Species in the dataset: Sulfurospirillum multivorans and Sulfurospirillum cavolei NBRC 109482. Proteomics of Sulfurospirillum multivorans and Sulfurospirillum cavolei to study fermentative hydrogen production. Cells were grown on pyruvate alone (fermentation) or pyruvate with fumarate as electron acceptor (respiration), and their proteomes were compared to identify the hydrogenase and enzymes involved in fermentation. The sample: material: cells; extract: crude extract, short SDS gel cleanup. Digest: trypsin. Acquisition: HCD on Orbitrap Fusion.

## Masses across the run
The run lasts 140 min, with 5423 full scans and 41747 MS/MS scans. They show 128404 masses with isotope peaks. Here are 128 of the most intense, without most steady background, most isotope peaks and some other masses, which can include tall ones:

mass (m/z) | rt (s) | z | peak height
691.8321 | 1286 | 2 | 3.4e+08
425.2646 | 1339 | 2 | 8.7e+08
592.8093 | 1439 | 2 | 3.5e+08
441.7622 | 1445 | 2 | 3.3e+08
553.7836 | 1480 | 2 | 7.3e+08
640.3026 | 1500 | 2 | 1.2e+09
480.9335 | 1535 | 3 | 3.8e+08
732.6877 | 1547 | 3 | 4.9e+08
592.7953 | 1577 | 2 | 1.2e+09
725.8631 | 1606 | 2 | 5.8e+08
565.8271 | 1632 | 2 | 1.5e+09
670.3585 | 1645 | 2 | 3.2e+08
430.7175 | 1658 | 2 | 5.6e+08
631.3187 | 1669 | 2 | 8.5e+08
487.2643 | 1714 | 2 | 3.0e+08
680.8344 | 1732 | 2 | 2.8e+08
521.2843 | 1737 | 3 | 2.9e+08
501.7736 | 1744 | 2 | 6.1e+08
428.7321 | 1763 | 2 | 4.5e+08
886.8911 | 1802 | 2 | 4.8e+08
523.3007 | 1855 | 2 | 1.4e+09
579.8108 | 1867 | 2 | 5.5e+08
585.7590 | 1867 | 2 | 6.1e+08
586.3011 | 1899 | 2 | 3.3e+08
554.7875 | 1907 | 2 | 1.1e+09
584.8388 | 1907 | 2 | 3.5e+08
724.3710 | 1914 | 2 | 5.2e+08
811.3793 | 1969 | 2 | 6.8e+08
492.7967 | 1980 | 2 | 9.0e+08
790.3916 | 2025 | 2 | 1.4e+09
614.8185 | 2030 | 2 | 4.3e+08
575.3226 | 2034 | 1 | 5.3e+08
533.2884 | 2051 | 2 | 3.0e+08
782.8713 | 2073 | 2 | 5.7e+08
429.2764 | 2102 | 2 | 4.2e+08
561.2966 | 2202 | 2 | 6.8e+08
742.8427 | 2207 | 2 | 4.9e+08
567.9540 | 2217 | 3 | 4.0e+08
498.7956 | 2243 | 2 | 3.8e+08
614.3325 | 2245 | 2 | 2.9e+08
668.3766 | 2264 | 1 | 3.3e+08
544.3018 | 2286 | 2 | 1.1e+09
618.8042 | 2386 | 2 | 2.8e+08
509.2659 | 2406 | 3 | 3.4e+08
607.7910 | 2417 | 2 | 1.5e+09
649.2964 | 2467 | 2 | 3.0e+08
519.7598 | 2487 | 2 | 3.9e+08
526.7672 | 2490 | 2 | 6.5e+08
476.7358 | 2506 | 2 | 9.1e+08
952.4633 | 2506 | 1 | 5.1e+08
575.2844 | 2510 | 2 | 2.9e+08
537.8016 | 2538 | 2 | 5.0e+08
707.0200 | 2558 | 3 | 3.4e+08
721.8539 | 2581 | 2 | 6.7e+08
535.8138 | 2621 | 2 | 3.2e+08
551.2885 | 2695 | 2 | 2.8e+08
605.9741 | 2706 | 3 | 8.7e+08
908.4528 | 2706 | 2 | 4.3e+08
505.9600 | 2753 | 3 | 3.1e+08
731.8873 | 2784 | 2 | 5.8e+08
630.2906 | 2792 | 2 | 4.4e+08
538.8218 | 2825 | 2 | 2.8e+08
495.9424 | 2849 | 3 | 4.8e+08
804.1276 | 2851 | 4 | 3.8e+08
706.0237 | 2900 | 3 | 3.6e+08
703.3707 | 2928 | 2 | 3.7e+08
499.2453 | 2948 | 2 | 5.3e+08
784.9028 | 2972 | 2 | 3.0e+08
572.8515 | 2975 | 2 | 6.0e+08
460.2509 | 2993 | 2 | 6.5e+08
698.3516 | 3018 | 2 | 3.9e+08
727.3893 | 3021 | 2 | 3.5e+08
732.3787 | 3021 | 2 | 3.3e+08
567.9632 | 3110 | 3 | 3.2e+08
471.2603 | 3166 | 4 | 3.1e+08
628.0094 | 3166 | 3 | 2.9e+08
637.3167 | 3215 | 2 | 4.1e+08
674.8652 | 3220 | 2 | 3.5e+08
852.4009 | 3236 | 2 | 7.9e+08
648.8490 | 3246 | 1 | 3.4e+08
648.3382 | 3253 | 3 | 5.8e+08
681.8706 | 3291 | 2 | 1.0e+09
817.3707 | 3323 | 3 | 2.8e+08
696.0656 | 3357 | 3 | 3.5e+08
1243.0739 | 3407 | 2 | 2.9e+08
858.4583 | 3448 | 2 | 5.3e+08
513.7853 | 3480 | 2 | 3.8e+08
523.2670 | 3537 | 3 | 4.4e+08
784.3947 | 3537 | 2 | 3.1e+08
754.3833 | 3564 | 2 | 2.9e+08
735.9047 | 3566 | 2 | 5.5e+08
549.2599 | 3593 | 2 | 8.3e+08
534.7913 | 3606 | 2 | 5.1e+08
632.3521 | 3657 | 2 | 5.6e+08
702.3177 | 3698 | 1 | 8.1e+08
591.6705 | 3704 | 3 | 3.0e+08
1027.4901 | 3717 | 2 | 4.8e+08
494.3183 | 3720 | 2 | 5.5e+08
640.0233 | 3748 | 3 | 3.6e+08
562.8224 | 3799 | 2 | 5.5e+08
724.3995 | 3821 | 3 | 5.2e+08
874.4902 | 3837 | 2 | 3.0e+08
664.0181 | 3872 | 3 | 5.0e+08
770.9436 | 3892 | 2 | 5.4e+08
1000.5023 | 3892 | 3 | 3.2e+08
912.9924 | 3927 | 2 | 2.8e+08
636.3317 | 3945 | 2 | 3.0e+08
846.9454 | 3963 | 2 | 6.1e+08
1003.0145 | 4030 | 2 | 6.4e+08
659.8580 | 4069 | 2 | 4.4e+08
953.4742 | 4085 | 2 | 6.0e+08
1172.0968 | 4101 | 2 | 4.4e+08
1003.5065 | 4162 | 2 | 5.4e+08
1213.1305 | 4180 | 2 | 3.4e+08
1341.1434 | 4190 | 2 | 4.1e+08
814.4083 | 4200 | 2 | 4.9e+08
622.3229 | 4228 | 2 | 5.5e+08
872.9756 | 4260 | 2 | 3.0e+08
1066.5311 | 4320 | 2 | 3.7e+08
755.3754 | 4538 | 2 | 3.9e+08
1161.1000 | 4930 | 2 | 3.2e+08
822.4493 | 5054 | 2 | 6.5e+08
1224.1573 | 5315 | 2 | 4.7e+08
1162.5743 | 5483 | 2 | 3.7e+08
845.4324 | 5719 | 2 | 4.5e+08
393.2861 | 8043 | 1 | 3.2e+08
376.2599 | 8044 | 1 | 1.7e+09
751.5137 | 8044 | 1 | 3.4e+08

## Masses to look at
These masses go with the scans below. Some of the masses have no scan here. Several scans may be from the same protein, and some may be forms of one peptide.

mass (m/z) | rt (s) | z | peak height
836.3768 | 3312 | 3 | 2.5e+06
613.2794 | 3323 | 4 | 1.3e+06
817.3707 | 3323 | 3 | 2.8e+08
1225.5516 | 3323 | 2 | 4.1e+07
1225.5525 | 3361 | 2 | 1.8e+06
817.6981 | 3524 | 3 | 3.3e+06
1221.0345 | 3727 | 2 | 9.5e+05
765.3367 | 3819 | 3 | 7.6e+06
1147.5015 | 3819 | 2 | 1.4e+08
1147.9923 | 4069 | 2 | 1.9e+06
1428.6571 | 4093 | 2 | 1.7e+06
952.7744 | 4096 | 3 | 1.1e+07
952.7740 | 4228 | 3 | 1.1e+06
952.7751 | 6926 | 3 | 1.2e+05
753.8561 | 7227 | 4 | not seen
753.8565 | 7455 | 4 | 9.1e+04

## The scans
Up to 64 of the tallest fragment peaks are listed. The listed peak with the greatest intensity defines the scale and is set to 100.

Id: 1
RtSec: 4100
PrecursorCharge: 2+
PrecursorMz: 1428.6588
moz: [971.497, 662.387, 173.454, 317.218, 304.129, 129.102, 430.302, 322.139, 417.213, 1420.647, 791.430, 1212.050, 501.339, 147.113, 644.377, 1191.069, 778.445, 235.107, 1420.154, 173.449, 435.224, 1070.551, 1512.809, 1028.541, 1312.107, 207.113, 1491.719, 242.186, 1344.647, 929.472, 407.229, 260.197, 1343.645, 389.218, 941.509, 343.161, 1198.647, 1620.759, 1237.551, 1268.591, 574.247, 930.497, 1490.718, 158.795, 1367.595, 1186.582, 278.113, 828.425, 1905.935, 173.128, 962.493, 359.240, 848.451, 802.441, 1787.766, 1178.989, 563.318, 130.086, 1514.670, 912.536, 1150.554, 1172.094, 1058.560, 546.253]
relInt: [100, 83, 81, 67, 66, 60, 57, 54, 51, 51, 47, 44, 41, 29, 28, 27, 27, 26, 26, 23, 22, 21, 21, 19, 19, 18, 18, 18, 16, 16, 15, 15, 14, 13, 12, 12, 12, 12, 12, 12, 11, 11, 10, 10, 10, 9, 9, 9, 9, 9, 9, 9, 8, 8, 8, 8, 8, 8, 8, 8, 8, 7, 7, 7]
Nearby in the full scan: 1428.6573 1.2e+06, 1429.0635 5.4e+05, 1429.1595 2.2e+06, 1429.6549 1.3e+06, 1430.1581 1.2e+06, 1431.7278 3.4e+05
Matched peaks: y1 +K 147.11; y2 +L 260.20; y3 +G 317.22; y4 +L 430.30; y5 +A 501.34; y7 +NY 778.45; y8 +Y 941.51; y9 +E 1070.55; y12 +GTD 1343.65; y13 +F 1490.72; b2 +SF 235.11; b3 +S 322.14; b4 +I 435.22; b5 +K 563.32; b6 +V 662.39; b7 +E 791.43; b8 +G 848.45; b9 +N 962.49; b11 +C(+57.02)D 1237.55; y1-H2O 129.10; y1-NH3 130.09; y2-H2O 242.19; b3-H2O 304.13; b4-H2O 417.21; b6-H2O 644.38; a2 207.11; a4 407.23; parent-NH3^2+ 1420.15; internal YN 278.11; y12 13C 1344.65; parent-NH3^2+ 13C 1420.65; y13 13C 1491.72
Proposed peptides: {"SFSIKVEGNC(+57.02)DEFGTDEYNYALGLK": 0.99}
From: Peptidoglycan-associated lipoprotein (pal, A0AA86ALS5)

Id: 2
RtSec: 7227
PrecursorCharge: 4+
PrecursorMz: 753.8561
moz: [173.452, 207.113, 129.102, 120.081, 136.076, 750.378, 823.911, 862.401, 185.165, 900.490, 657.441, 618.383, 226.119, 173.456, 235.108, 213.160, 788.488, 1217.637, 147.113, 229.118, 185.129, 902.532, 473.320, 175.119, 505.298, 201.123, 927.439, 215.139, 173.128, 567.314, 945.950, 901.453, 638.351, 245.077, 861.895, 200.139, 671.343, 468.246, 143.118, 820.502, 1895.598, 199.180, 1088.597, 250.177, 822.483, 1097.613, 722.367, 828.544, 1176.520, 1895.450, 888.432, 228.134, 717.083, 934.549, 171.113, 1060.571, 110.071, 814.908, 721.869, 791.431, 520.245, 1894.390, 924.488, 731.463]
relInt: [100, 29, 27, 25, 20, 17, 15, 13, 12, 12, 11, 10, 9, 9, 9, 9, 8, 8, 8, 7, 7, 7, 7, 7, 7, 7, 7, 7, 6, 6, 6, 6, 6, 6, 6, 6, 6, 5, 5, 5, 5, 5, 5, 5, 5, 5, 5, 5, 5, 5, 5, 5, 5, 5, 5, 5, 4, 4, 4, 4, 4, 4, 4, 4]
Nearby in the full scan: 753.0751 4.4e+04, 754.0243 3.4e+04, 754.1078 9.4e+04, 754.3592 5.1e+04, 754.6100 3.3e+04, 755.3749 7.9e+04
Relative to scan 1, this peptide measures about 156.09 Da heavier. Recurring here: scan 1's b2 and b7. Shifted by that mass: scan 1's y3 to 473.32 (y4 here), y5 to 657.44 (y6 here), y7 to 934.55 (y8 here), y8 to 1097.61 (y9 here).
Matched peaks: y1 +R 175.12; y4 +GLK 473.32; y6 +AL 657.44; y7 +Y 820.50; y8 +N 934.55; y9 +Y 1097.61; y11^2+ +DE 671.34; y12^2+ +T 721.87; y13^2+ +G 750.38; y14^2+ +F 823.91; y15^2+ +E 888.43; y16^2+ +D 945.95; b2 +SF 235.11; b7 791.43; y3-NH3^2+ 200.14; y14-H2O^2+ 814.91; a2 207.11; F immonium 120.08; Y immonium 136.08; y12^2+ 13C 722.37
Proposed peptides: {"SFSIKVEGNC(+57.02)DEFGTDEYNYALGLKR": 0.99}
From: Peptidoglycan-associated lipoprotein (pal, A0AA86ALS5)

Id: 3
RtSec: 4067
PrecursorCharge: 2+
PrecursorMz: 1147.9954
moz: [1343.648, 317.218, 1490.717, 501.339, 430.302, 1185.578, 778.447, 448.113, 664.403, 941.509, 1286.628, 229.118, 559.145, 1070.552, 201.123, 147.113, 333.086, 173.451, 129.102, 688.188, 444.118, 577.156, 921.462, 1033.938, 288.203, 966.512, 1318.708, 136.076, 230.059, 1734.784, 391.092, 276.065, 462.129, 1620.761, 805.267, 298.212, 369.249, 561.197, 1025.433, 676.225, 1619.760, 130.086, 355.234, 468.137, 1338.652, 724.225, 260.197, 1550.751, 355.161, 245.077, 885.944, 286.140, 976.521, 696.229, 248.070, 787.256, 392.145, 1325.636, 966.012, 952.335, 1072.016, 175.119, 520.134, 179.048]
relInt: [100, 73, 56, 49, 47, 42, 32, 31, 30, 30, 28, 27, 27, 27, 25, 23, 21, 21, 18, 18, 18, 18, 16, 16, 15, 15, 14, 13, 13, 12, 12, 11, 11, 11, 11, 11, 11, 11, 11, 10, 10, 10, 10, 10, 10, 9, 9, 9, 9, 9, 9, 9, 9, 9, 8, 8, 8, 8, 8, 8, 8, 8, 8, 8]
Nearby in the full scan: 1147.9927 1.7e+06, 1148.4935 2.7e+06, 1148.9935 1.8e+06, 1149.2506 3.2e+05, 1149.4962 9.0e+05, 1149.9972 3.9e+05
Compared with scan 1, this peptide measures about 561.33 Da lighter. Recurring here: that scan's y3, y4, y5, y7, y8, y9, y12 and y13. Moved by the same mass: that scan's b11 to 676.23 (b6 here).
Matched peaks: y1 +K 147.11; y2 +L 260.20; y3 +G 317.22; y4 +L 430.30; y5 +A 501.34; y6 +Y 664.40; y7 +N 778.45; y8 +Y 941.51; y9 +E 1070.55; y10 +D 1185.58; y11 +T 1286.63; y12 +G 1343.65; y13 +F 1490.72; y14 +E 1619.76; y15 +D 1734.78; y18^2+ +GN(+0.98)C(+57.02) 1033.94; b2 +VE 229.12; b3 +G 286.14; b5 +N(+0.98)C(+57.02) 561.20; b6 +D 676.23; b7 +E 805.27; b8 +F 952.34; y1-H2O 129.10; y1-NH3 130.09; y12-H2O 1325.64; b7-H2O 787.26; a2 201.12; internal DE 245.08; internal N(+0.98)C(+57.02)-CO 248.07; internal N(+0.98)C(+57.02) 276.07; internal GN(+0.98)C(+57.02) 333.09; internal ALGL 355.23; internal N(+0.98)C(+57.02)D 391.09; internal DEF 392.15; internal GN(+0.98)C(+57.02)D 448.11; internal EGN(+0.98)C(+57.02) 462.13; internal N(+0.98)C(+57.02)DE 520.13; Y immonium 136.08; y14 13C 1620.76
Proposed peptides: {"VEGN(+0.98)C(+57.02)DEFGTDEYNYALGLK": 0.99}
From: Peptidoglycan-associated lipoprotein (pal, A0AA86ALS5)

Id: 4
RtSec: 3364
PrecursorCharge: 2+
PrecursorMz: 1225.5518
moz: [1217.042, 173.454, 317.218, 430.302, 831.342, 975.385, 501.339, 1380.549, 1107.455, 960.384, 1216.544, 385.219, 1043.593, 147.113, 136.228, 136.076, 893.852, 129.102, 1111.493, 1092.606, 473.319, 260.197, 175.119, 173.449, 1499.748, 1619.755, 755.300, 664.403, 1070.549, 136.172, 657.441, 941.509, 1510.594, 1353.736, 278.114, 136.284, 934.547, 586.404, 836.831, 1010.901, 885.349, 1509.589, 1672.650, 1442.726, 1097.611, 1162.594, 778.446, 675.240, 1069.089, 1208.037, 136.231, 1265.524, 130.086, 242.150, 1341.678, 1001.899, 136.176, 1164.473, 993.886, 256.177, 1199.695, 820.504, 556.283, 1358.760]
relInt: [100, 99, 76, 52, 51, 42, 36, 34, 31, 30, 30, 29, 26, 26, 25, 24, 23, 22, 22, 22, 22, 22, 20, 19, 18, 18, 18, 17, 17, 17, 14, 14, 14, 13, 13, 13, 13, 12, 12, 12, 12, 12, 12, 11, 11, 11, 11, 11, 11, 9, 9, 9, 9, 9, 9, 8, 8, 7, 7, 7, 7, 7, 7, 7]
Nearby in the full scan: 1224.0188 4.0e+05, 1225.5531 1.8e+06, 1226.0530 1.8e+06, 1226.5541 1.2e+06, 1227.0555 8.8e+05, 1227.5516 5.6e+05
Compared with scan 2, the neutral mass is about 562.31 Da lighter. Shared peaks include scan 2's y1, y4, y6, y7, y8 and y9.
Matched peaks: y1 +R 175.12; y4 +GLK 473.32; y5 +L 586.40; y6 +A 657.44; y7 +Y 820.50; y8 +N 934.55; y9 +Y 1097.61; y11 +DE 1341.68; y12 +T 1442.73; y13 +G 1499.75; y19^2+ 1111.49; b6 675.24; parent-H2O^2+ 1216.54; parent-NH3^2+ 1217.04; internal ALG 242.15; Y immonium 136.08
Proposed peptides: {"VEGNC(+57.02)DEFGTDEYNYALGLKR": 0.99}
From: Peptidoglycan-associated lipoprotein (pal, A0AA86ALS5)

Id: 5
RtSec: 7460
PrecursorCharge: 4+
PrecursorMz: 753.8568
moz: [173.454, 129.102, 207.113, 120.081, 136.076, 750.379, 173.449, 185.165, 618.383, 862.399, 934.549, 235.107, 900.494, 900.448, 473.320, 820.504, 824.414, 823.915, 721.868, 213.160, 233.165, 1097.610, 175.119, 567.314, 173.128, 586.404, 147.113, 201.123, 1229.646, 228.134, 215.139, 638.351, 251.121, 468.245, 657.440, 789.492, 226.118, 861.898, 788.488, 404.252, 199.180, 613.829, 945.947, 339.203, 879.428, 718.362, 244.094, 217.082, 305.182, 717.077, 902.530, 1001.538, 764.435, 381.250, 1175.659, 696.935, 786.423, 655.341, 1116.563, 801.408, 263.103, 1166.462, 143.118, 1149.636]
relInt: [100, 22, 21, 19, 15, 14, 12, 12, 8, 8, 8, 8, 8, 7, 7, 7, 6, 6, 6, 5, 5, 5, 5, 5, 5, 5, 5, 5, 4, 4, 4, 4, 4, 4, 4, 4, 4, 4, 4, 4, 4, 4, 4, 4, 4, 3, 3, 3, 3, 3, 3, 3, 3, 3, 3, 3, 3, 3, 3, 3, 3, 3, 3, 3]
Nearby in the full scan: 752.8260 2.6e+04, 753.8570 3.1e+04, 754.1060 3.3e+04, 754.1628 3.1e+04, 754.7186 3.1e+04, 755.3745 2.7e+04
Same precursor as scan 2, but 4 min later. The peaks in common include that scan's y6, y7, y8, y9, y12^2+, y13^2+, y14^2+ and y16^2+.
Matched peaks: y1 +R 175.12; y4 +GLK 473.32; y5 +L 586.40; y6 +A 657.44; y7 +Y 820.50; y8 +N 934.55; y9 +Y 1097.61; y10^2+ +E 613.83; y12^2+ +TD 721.87; y13^2+ +G 750.38; y14^2+ +F 823.92; y16^2+ +DE 945.95; b2 +SF 235.11; y15-H2O^2+ 879.43; a2 207.11; F immonium 120.08; Y immonium 136.08; y14^2+ 13C 824.41
Proposed peptides: {"SFSIKVEGNC(+57.02)DEFGTDEYNYALGLKR": 0.99}
From: Peptidoglycan-associated lipoprotein (pal, A0AA86ALS5)

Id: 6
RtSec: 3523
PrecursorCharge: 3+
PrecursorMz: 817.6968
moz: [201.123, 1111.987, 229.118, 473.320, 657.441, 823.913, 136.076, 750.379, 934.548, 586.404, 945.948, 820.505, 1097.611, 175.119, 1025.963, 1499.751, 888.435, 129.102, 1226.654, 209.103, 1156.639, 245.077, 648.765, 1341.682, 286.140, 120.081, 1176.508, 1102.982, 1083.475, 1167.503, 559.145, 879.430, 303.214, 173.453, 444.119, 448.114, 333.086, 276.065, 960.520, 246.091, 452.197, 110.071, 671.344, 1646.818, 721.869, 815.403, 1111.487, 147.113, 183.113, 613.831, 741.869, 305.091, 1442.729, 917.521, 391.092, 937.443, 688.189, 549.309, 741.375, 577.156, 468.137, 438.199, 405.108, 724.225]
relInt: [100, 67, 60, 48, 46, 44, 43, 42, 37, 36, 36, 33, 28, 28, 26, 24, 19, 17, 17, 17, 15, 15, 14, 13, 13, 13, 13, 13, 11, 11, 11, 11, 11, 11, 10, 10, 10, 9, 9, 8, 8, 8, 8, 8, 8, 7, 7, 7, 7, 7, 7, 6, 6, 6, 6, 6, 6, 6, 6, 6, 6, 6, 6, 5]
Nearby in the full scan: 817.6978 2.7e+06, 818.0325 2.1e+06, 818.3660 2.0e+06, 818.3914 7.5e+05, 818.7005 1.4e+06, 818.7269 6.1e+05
Against scan 4, the neutral mass is about 0.98 Da heavier. Shared peaks include scan 4's y5, y6, y7, y8, y9, y11, y12 and y13. Moved by the same mass, divided by the ion's charge: scan 4's y19^2+ to 1111.99.
Matched peaks: y1 +R 175.12; y2 +K 303.21; y4 +GL 473.32; y5 +L 586.40; y6 +A 657.44; y7 +Y 820.51; y8 +N 934.55; y9 +Y 1097.61; y9^2+ 549.31; y10 +E 1226.65; y10^2+ 613.83; y11 +D 1341.68; y11^2+ 671.34; y12 +T 1442.73; y12^2+ 721.87; y13 +G 1499.75; y13^2+ 750.38; y14 +F 1646.82; y14^2+ 823.91; y15^2+ +E 888.44; y16^2+ +D 945.95; y17^2+ +C(+57.02) 1025.96; y18^2+ +N(+0.98) 1083.48; y19^2+ +G 1111.99; y20^2+ +E 1176.51; b2 +VE 229.12; b3 +G 286.14; y8-NH3 917.52; y13-H2O^2+ 741.38; y13-NH3^2+ 741.87; y14-NH3^2+ 815.40; y15-H2O^2+ 879.43; y16-NH3^2+ 937.44; y19-H2O^2+ 1102.98; y20-H2O^2+ 1167.50; a2 201.12; internal DE 245.08; internal N(+0.98)C(+57.02) 276.07; internal GN(+0.98)C(+57.02) 333.09; internal N(+0.98)C(+57.02)D 391.09; internal C(+57.02)DE 405.11; internal GN(+0.98)C(+57.02)D 448.11; F immonium 120.08; Y immonium 136.08
Proposed peptides: {"VEGN(+0.98)C(+57.02)DEFGTDEYNYALGLKR": 0.99}
From: Peptidoglycan-associated lipoprotein (pal, A0AA86ALS5)

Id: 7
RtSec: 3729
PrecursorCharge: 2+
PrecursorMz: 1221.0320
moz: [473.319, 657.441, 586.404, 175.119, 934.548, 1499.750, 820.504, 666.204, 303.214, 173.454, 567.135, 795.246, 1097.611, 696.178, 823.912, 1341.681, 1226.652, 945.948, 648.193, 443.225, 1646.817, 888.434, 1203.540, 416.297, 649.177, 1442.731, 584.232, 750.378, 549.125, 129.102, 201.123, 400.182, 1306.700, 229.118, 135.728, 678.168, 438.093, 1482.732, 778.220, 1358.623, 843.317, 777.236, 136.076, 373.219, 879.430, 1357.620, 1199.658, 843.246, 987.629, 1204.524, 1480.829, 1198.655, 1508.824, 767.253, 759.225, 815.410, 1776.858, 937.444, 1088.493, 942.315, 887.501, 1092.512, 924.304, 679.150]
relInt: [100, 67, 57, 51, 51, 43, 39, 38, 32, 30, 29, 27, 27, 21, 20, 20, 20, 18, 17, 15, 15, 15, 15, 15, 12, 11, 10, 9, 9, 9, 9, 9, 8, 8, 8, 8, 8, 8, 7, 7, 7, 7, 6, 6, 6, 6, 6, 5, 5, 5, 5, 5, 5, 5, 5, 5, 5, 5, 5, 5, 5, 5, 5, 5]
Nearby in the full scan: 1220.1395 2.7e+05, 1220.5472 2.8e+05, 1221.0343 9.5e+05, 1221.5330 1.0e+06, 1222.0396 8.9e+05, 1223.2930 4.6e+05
Against scan 4, this peptide measures about 9.04 Da lighter. The peaks in common include scan 4's y5, y6, y7, y8, y9, y11, y12 and y13. Moved by the same mass: that scan's b6 to 666.20.
Matched peaks: y1 +R 175.12; y2 +K 303.21; y3 +L 416.30; y4 +G 473.32; y5 +L 586.40; y6 +A 657.44; y7 +Y 820.50; y8 +N 934.55; y9 +Y 1097.61; y10 +E 1226.65; y11 +D 1341.68; y12 +T 1442.73; y13 +G 1499.75; y13^2+ 750.38; y14 +F 1646.82; y14^2+ 823.91; y15^2+ +E 888.43; y16^2+ +D 945.95; b2 +VE 229.12; b4 +GN 400.18; b6 +C(+47.98)D 666.20; b7 +E 795.25; b8 +F 942.32; y13-NH3 1482.73; y15-H2O^2+ 879.43; b6-H2O 648.19; b6-NH3 649.18; b7-H2O 777.24; b7-NH3 778.22; b8-H2O 924.30; a2 201.12; a7 767.25; internal GNC(+47.98)D 438.09; Y immonium 136.08
Proposed peptides: {"VEGNC(+47.98)DEFGTDEYNYALGLKR": 0.90}
From: Peptidoglycan-associated lipoprotein (pal, A0AA86ALS5)

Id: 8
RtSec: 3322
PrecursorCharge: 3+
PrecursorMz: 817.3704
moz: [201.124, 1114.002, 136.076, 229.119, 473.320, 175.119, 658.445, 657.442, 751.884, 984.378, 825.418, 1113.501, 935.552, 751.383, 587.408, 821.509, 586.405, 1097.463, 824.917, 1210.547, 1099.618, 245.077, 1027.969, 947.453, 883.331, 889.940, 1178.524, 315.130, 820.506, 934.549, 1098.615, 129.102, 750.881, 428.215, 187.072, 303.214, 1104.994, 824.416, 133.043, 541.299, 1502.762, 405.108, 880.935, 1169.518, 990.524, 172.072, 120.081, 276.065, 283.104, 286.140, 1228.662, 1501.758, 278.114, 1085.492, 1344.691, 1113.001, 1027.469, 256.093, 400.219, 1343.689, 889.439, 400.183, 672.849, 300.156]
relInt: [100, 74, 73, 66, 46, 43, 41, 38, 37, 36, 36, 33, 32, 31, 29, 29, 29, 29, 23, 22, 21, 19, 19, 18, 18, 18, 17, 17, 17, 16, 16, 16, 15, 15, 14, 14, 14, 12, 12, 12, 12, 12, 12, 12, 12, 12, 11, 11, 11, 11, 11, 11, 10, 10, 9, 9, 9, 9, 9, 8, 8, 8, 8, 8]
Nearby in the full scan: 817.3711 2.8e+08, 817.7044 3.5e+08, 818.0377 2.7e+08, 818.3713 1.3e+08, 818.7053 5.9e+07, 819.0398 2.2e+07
Same neutral mass as scan 4, at another charge. Shared peaks include scan 4's y1, y4, y5, y6, y7 and y8.
Matched peaks: y1 +R 175.12; y2 +K 303.21; y4 +GL 473.32; y5 +L 586.41; y6 +A 657.44; y7 +Y 820.51; y8 +N 934.55; b2 +VE 229.12; b3 +G 286.14; b4 +N 400.18; a2 201.12; internal C(+57.02)DE 405.11; F immonium 120.08; C(cam) immonium 133.04; Y immonium 136.08
Proposed peptides: {"VEGNC(+57.02)DEFGTDEYNYALGLKR": 0.99}
From: Peptidoglycan-associated lipoprotein (pal, A0AA86ALS5)

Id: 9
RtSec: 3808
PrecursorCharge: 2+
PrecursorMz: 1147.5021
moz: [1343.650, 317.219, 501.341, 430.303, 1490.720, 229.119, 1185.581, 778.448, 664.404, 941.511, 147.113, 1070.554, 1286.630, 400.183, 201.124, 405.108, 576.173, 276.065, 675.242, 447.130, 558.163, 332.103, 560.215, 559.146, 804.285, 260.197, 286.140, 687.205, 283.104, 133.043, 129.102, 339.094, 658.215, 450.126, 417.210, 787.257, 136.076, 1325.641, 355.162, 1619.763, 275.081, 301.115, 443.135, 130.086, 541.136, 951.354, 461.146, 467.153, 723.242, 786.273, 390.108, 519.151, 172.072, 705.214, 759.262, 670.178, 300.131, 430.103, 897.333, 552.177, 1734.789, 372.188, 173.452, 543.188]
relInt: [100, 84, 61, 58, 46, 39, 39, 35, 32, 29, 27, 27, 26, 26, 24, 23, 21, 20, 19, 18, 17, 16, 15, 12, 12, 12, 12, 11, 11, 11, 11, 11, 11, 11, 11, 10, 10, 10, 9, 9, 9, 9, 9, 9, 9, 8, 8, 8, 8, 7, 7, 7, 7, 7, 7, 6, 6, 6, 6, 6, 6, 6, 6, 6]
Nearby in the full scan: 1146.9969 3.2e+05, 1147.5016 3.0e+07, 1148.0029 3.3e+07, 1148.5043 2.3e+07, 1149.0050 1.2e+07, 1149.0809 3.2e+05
Relative to scan 3, this peptide measures about 0.99 Da lighter. Recurring here: that scan's y8, y9, y10, y11, y12, y13, y14 and y15. Shifted by that mass: scan 3's b5 to 560.22, b6 to 675.24, b7 to 804.29, b8 to 951.35.
Matched peaks: y1 +K 147.11; y2 +L 260.20; y3 +G 317.22; y4 +L 430.30; y5 +A 501.34; y6 +Y 664.40; y7 +N 778.45; y8 +Y 941.51; y9 +E 1070.55; y10 +D 1185.58; y11 +T 1286.63; y12 +G 1343.65; y13 +F 1490.72; y14 +E 1619.76; y15 +D 1734.79; b2 +VE 229.12; b3 +G 286.14; b4 +N 400.18; b5 +C(+57.02) 560.22; b6 +D 675.24; b7 +E 804.29; b8 +F 951.35; y1-H2O 129.10; y1-NH3 130.09; y12-H2O 1325.64; b5-NH3 543.19; b6-NH3 658.22; b7-H2O 786.27; b7-NH3 787.26; a2 201.12; a4 372.19; internal GN 172.07; internal NC(+57.02) 275.08; internal C(+57.02)D 276.07; internal EGN-H2O 283.10; internal EGN 301.12; internal GNC(+57.02) 332.10; internal NC(+57.02)D 390.11; internal C(+57.02)DE 405.11; internal GNC(+57.02)D 447.13; internal EGNC(+57.02) 461.15; internal NC(+57.02)DE 519.15; internal C(+57.02)DEF 552.18; C(cam) immonium 133.04; Y immonium 136.08
Proposed peptides: {"VEGNC(+57.02)DEFGTDEYNYALGLK": 0.99}
From: Peptidoglycan-associated lipoprotein (pal, A0AA86ALS5)

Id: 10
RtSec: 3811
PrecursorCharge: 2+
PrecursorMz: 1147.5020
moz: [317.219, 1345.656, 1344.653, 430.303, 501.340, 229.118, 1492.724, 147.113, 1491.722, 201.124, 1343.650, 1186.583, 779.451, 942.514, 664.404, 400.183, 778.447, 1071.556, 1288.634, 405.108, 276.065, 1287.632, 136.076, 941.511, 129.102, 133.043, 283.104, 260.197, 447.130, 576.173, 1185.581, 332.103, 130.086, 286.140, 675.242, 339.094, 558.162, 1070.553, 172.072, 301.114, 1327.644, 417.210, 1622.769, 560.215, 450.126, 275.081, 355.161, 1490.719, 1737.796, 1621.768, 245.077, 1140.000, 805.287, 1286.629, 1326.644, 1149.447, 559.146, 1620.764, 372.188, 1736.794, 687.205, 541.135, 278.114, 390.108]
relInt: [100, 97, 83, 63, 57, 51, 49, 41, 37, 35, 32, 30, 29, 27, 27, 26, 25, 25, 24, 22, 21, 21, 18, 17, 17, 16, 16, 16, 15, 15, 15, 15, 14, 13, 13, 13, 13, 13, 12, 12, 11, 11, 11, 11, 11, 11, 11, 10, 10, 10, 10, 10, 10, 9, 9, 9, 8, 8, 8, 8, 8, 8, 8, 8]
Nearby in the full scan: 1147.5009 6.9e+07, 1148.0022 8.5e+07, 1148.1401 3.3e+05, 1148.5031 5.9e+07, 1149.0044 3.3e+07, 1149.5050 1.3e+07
The same precursor as scan 9 and at about the same time. Shared peaks include that scan's y6, y7, y8, y9, y10, y11, y12 and y13.
Matched peaks: y1 +K 147.11; y2 +L 260.20; y3 +G 317.22; y4 +L 430.30; y5 +A 501.34; y6 +Y 664.40; y7 +N 778.45; y8 +Y 941.51; y9 +E 1070.55; y10 +D 1185.58; y11 +T 1286.63; y12 +G 1343.65; y13 +F 1490.72; b2 +VE 229.12; b3 +G 286.14; b4 +N 400.18; b5 +C(+57.02) 560.22; b6 +D 675.24; y1-H2O 129.10; y1-NH3 130.09; a2 201.12; a4 372.19; internal GN 172.07; internal DE 245.08; internal NC(+57.02) 275.08; internal C(+57.02)D 276.07; internal YN 278.11; internal EGN-H2O 283.10; internal EGN 301.11; internal GNC(+57.02) 332.10; internal NC(+57.02)D 390.11; internal C(+57.02)DE 405.11; internal GNC(+57.02)D 447.13; C(cam) immonium 133.04; Y immonium 136.08
Proposed peptides: {"VEGNC(+57.02)DEFGTDEYNYALGLK": 0.99}
From: Peptidoglycan-associated lipoprotein (pal, A0AA86ALS5)

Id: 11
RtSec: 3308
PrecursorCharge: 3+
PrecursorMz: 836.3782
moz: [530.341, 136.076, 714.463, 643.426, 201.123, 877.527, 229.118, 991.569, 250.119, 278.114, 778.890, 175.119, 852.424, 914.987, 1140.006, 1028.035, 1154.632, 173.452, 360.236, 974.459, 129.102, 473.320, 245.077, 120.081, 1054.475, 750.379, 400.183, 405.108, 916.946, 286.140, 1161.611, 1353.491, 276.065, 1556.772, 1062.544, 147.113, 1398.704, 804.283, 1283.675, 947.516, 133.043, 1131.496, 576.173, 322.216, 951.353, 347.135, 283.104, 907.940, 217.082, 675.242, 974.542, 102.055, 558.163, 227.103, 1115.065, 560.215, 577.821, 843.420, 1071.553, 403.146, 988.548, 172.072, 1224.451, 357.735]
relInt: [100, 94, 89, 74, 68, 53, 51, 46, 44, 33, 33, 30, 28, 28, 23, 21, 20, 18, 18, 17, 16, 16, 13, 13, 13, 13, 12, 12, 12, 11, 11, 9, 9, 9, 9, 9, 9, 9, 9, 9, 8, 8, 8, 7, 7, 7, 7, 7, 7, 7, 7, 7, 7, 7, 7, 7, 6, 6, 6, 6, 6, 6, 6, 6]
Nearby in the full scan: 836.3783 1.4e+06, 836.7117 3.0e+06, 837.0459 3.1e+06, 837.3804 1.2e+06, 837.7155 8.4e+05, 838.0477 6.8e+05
Compared with scan 8, this peptide measures about 57.02 Da heavier. Recurring here: scan 8's b2, b3, b4 and y1. Moved by the same mass: that scan's y2 to 360.24, y4 to 530.34, y5 to 643.43, y6 to 714.46, y7 to 877.53.
Matched peaks: y1 +R 175.12; y2 +K(+57.02) 360.24; y3 +L 473.32; y4 +G 530.34; y5 +L 643.43; y5^2+ 322.22; y6 +A 714.46; y6^2+ 357.74; y7 +Y 877.53; y8 +N 991.57; y9 +Y 1154.63; y9^2+ 577.82; y10 +E 1283.68; y11 +D 1398.70; y12^2+ +T 750.38; y13 +G 1556.77; y13^2+ 778.89; y14^2+ +F 852.42; y15^2+ +E 916.95; y16^2+ +D 974.46; y17^2+ +C(+57.02) 1054.48; y19^2+ +GN 1140.01; b2 +VE 229.12; b3 +G 286.14; b4 +N 400.18; b5 +C(+57.02) 560.22; b6 +D 675.24; b7 +E 804.28; b8 +F 951.35; b11 +GTD 1224.45; b12 +E 1353.49; y8-NH3 974.54; y14-H2O^2+ 843.42; y15-H2O^2+ 907.94; y19-NH3^2+ 1131.50; a2 201.12; internal GN 172.07; internal TD 217.08; internal DE 245.08; internal YN-CO 250.12; internal C(+57.02)D 276.07; internal YN 278.11; internal GTDE 403.15; internal C(+57.02)DE 405.11; E immonium 102.06; F immonium 120.08; C(cam) immonium 133.04; Y immonium 136.08
Proposed peptides: {"VEGNC(+57.02)DEFGTDEYNYALGLK(+57.02)R": 0.90}
From: Peptidoglycan-associated lipoprotein (pal, A0AA86ALS5)

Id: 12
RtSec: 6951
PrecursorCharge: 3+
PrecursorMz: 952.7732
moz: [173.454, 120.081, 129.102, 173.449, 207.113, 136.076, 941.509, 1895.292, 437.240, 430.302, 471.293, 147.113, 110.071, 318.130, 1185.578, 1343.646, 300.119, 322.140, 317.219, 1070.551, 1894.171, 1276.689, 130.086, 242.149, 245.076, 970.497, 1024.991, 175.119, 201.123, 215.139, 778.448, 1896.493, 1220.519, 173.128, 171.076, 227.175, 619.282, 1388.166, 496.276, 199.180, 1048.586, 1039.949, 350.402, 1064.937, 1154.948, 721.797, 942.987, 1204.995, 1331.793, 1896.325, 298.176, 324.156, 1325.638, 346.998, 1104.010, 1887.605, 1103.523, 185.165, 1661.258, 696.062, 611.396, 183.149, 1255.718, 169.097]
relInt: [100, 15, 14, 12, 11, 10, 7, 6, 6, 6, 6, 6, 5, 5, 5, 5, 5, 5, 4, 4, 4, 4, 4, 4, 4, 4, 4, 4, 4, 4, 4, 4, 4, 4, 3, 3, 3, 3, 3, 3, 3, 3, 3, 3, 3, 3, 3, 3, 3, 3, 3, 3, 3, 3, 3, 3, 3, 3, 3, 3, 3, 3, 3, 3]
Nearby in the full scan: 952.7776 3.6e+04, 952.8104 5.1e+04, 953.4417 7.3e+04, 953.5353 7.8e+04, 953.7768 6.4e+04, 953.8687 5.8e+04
Same neutral mass as scan 1, at another charge, but 48 min later. Shared peaks include scan 1's b3, y1, y3, y4, y7, y8, y9 and y12.
Matched peaks: y1 +K 147.11; y3 +GL 317.22; y4 +L 430.30; y7 +NYA 778.45; y8 +Y 941.51; y9 +E 1070.55; y10 +D 1185.58; y12 +GT 1343.65; b3 +SFS 322.14; b11^2+ 619.28; y1-H2O 129.10; y1-NH3 130.09; y12-H2O 1325.64; b11-NH3 1220.52; b21-H2O^2+ 1205.00; a2 207.11; internal ALG 242.15; F immonium 120.08; Y immonium 136.08
Proposed peptides: {"SFSIKVEGNC(+57.02)DEFGTDEYNYALGLK": 0.90}
From: Peptidoglycan-associated lipoprotein (pal, A0AA86ALS5)

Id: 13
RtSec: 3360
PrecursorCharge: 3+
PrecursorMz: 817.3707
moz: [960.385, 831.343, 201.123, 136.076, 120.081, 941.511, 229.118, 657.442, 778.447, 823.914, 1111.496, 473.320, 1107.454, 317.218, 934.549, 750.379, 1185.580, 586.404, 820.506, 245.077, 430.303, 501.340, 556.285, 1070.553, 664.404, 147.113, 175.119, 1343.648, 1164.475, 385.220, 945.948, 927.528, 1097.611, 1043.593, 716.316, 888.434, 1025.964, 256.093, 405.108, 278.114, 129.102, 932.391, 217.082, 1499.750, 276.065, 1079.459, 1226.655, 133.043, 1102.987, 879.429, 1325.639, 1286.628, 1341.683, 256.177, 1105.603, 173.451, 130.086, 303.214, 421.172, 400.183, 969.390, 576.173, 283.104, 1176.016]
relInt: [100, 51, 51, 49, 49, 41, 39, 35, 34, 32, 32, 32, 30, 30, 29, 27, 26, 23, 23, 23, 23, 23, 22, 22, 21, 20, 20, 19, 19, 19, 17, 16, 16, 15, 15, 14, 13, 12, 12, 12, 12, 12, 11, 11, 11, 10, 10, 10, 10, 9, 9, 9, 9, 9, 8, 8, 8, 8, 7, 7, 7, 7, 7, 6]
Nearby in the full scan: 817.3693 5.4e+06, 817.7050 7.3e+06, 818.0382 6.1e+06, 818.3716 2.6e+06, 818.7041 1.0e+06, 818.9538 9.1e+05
The same precursor as scan 8. The peaks in common include scan 8's b4, y1, y2, y4, y5, y6, y7 and y8.
Matched peaks: y1 +R 175.12; y2 +K 303.21; y4 +GL 473.32; y5 +L 586.40; y6 +A 657.44; y7 +Y 820.51; y8 +N 934.55; y9 +Y 1097.61; y10 +E 1226.66; y11 +D 1341.68; y13 +GT 1499.75; y13^2+ 750.38; y14^2+ +F 823.91; y15^2+ +E 888.43; y16^2+ +D 945.95; y17^2+ +C(+57.02) 1025.96; y19^2+ +GN 1111.50; y20^2+ +E 1176.02; b2 +VE 229.12; b4 +GN 400.18; y15-H2O^2+ 879.43; y19-NH3^2+ 1102.99; a2 201.12; internal TD 217.08; internal DE 245.08; internal C(+57.02)D 276.07; internal YN 278.11; internal C(+57.02)DE 405.11; internal FGTD 421.17; F immonium 120.08; C(cam) immonium 133.04; Y immonium 136.08
Proposed peptides: {"VEGNC(+57.02)DEFGTDEYNYALGLKR": 0.99}
From: Peptidoglycan-associated lipoprotein (pal, A0AA86ALS5)

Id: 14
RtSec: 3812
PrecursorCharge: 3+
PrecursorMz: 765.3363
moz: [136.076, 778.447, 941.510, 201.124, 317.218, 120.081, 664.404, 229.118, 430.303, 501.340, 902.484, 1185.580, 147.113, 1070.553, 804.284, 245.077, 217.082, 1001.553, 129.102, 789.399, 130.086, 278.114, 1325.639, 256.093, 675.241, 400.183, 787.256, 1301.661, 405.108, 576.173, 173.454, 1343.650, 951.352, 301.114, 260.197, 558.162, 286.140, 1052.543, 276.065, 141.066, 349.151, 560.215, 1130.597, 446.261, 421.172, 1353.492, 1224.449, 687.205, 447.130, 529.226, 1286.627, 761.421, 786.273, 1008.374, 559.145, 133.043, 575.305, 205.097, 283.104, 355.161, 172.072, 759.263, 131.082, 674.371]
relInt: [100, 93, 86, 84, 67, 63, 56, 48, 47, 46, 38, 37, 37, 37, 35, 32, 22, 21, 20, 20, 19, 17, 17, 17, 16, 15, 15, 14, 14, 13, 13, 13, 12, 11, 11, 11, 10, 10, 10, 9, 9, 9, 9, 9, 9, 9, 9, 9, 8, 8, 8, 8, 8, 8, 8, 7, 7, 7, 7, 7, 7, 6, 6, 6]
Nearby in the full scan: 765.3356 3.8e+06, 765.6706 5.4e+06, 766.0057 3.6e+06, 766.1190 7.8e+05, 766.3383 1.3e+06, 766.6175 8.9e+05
The same neutral mass as scan 10, at another charge and at about the same time. The peaks in common include that scan's y5, y6, y7, y8, y9, y10, y11 and y12.
Matched peaks: y1 +K 147.11; y2 +L 260.20; y3 +G 317.22; y4 +L 430.30; y5 +A 501.34; y6 +Y 664.40; y7 +N 778.45; y8 +Y 941.51; y9 +E 1070.55; y10 +D 1185.58; y11 +T 1286.63; y12 +G 1343.65; b2 +VE 229.12; b3 +G 286.14; b4 +N 400.18; b5 +C(+57.02) 560.22; b6 +D 675.24; b7 +E 804.28; b8 +F 951.35; b9 +G 1008.37; b11 +TD 1224.45; b12 +E 1353.49; y1-H2O 129.10; y1-NH3 130.09; y7-NH3 761.42; y9-H2O 1052.54; y12-H2O 1325.64; b7-H2O 786.27; b7-NH3 787.26; a2 201.12; internal GN 172.07; internal FG 205.10; internal TD 217.08; internal DE 245.08; internal C(+57.02)D 276.07; internal YN 278.11; internal EGN-H2O 283.10; internal EGN 301.11; internal NYA 349.15; internal C(+57.02)DE 405.11; internal FGTD 421.17; internal GNC(+57.02)D 447.13; F immonium 120.08; C(cam) immonium 133.04; Y immonium 136.08
Proposed peptides: {"VEGNC(+57.02)DEFGTDEYNYALGLK": 0.99}
From: Peptidoglycan-associated lipoprotein (pal, A0AA86ALS5)
Likely also present: DIGNEVLDVEGIEK, charge 2, m/z 765.39; its peaks: y4 446.26; b5 529.23; y5 575.31; y6 674.37; y7 789.40; y8 902.48; y9 1001.55; y10 1130.60; y12 1301.66

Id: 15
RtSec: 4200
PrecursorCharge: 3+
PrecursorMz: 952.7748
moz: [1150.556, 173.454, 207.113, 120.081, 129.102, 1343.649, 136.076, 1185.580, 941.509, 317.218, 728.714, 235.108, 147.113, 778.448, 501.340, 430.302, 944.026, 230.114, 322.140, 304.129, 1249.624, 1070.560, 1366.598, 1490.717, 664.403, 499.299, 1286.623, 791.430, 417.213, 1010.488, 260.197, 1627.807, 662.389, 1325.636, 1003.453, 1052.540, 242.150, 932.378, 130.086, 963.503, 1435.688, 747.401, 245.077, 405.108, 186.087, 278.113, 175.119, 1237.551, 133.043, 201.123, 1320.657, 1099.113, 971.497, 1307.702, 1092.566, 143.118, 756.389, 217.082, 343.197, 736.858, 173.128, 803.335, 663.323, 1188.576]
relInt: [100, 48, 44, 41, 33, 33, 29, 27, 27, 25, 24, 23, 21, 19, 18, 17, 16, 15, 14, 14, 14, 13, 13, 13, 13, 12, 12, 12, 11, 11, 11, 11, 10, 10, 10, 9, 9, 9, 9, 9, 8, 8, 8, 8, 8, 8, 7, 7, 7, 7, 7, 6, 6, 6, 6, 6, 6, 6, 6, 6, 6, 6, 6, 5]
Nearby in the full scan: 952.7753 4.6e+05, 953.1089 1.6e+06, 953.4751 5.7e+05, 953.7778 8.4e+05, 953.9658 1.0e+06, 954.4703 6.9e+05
The same neutral mass as scan 1, at another charge, but 2 min later. Shared peaks include scan 1's y3, y4, y5, y7, y8, y9, y12 and y13.
Matched peaks: y1 +K 147.11; y2 +L 260.20; y3 +G 317.22; y4 +L 430.30; y5 +A 501.34; y6 +Y 664.40; y7 +N 778.45; y8 +Y 941.51; y9 +E 1070.56; y10 +D 1185.58; y11 +T 1286.62; y12 +G 1343.65; y13 +F 1490.72; b2 +SF 235.11; b3 +S 322.14; b6 +IKV 662.39; b7 +E 791.43; b11 1237.55; b12 +E 1366.60; y1-H2O 129.10; y1-NH3 130.09; y9-H2O 1052.54; y12-H2O 1325.64; y12-H2O^2+ 663.32; y13-H2O^2+ 736.86; b3-H2O 304.13; b4-H2O 417.21; a2 207.11; internal SI-CO 173.13; internal SI 201.12; internal TD 217.08; internal ALG 242.15; internal DE 245.08; internal YN 278.11; internal C(+57.02)DE 405.11; F immonium 120.08; C(cam) immonium 133.04; Y immonium 136.08
Proposed peptides: {"SFSIKVEGNC(+57.02)DEFGTDEYNYALGLK": 0.99}
From: Peptidoglycan-associated lipoprotein (pal, A0AA86ALS5)

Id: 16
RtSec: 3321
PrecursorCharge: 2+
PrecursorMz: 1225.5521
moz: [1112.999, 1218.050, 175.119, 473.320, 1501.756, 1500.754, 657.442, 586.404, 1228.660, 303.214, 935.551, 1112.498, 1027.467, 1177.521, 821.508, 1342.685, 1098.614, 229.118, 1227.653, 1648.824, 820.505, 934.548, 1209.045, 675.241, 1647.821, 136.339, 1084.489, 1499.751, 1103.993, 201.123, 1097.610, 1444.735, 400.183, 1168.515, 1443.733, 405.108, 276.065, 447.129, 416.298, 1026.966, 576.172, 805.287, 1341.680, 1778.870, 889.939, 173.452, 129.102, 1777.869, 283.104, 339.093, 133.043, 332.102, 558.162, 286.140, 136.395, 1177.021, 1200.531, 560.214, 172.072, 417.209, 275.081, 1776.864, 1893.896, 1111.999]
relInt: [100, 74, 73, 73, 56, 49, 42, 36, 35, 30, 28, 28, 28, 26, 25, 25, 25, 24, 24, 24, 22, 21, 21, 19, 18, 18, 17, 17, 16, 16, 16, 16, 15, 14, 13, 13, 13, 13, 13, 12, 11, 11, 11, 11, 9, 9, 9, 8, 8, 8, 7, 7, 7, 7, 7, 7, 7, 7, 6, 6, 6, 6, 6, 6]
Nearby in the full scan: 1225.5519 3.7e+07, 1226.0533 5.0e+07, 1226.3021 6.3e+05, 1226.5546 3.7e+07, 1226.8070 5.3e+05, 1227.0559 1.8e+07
The same neutral mass as scan 8, in a different charge state and at about the same time. Shared peaks include scan 8's b4, y1, y2, y4, y5, y6, y7 and y8.
Matched peaks: y1 +R 175.12; y2 +K 303.21; y3 +L 416.30; y4 +G 473.32; y5 +L 586.40; y6 +A 657.44; y7 +Y 820.51; y8 +N 934.55; y9 +Y 1097.61; y11 +DE 1341.68; y13 +GT 1499.75; b2 +VE 229.12; b3 +G 286.14; b4 +N 400.18; b5 +C(+57.02) 560.21; b6 +D 675.24; a2 201.12; internal GNC(+57.02) 332.10; internal C(+57.02)DE 405.11; internal GNC(+57.02)D 447.13; C(cam) immonium 133.04
Proposed peptides: {"VEGNC(+57.02)DEFGTDEYNYALGLKR": 0.99}
From: Peptidoglycan-associated lipoprotein (pal, A0AA86ALS5)

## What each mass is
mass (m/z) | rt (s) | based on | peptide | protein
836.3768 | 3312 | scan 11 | VEGNC(+57.02)DEFGTDEYNYALGLK(+57.02)R | pal
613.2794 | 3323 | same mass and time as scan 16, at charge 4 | VEGNC(+57.02)DEFGTDEYNYALGLKR | pal
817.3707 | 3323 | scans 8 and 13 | VEGNC(+57.02)DEFGTDEYNYALGLKR | pal
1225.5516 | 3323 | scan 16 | VEGNC(+57.02)DEFGTDEYNYALGLKR | pal
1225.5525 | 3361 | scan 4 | VEGNC(+57.02)DEFGTDEYNYALGLKR | pal
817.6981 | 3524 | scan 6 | VEGN(+0.98)C(+57.02)DEFGTDEYNYALGLKR | pal
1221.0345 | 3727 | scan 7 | VEGNC(+47.98)DEFGTDEYNYALGLKR | pal
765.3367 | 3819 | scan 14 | VEGNC(+57.02)DEFGTDEYNYALGLK | pal
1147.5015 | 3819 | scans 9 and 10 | VEGNC(+57.02)DEFGTDEYNYALGLK | pal
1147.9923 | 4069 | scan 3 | VEGN(+0.98)C(+57.02)DEFGTDEYNYALGLK | pal
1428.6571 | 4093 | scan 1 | SFSIKVEGNC(+57.02)DEFGTDEYNYALGLK | pal
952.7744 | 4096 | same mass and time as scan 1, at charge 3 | SFSIKVEGNC(+57.02)DEFGTDEYNYALGLK | pal
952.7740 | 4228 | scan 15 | SFSIKVEGNC(+57.02)DEFGTDEYNYALGLK | pal
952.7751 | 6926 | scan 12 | SFSIKVEGNC(+57.02)DEFGTDEYNYALGLK | pal
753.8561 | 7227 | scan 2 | SFSIKVEGNC(+57.02)DEFGTDEYNYALGLKR | pal
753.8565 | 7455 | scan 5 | SFSIKVEGNC(+57.02)DEFGTDEYNYALGLKR | pal

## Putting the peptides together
- Scans 1, 2, 3, 4, 5, 6, 7, 8, 9, 10, 11, 12, 13, 14, 15 and 16: 4 peptides of Peptidoglycan-associated lipoprotein (pal, A0AA86ALS5). These scans cover residues 92-117 of its 167 residues.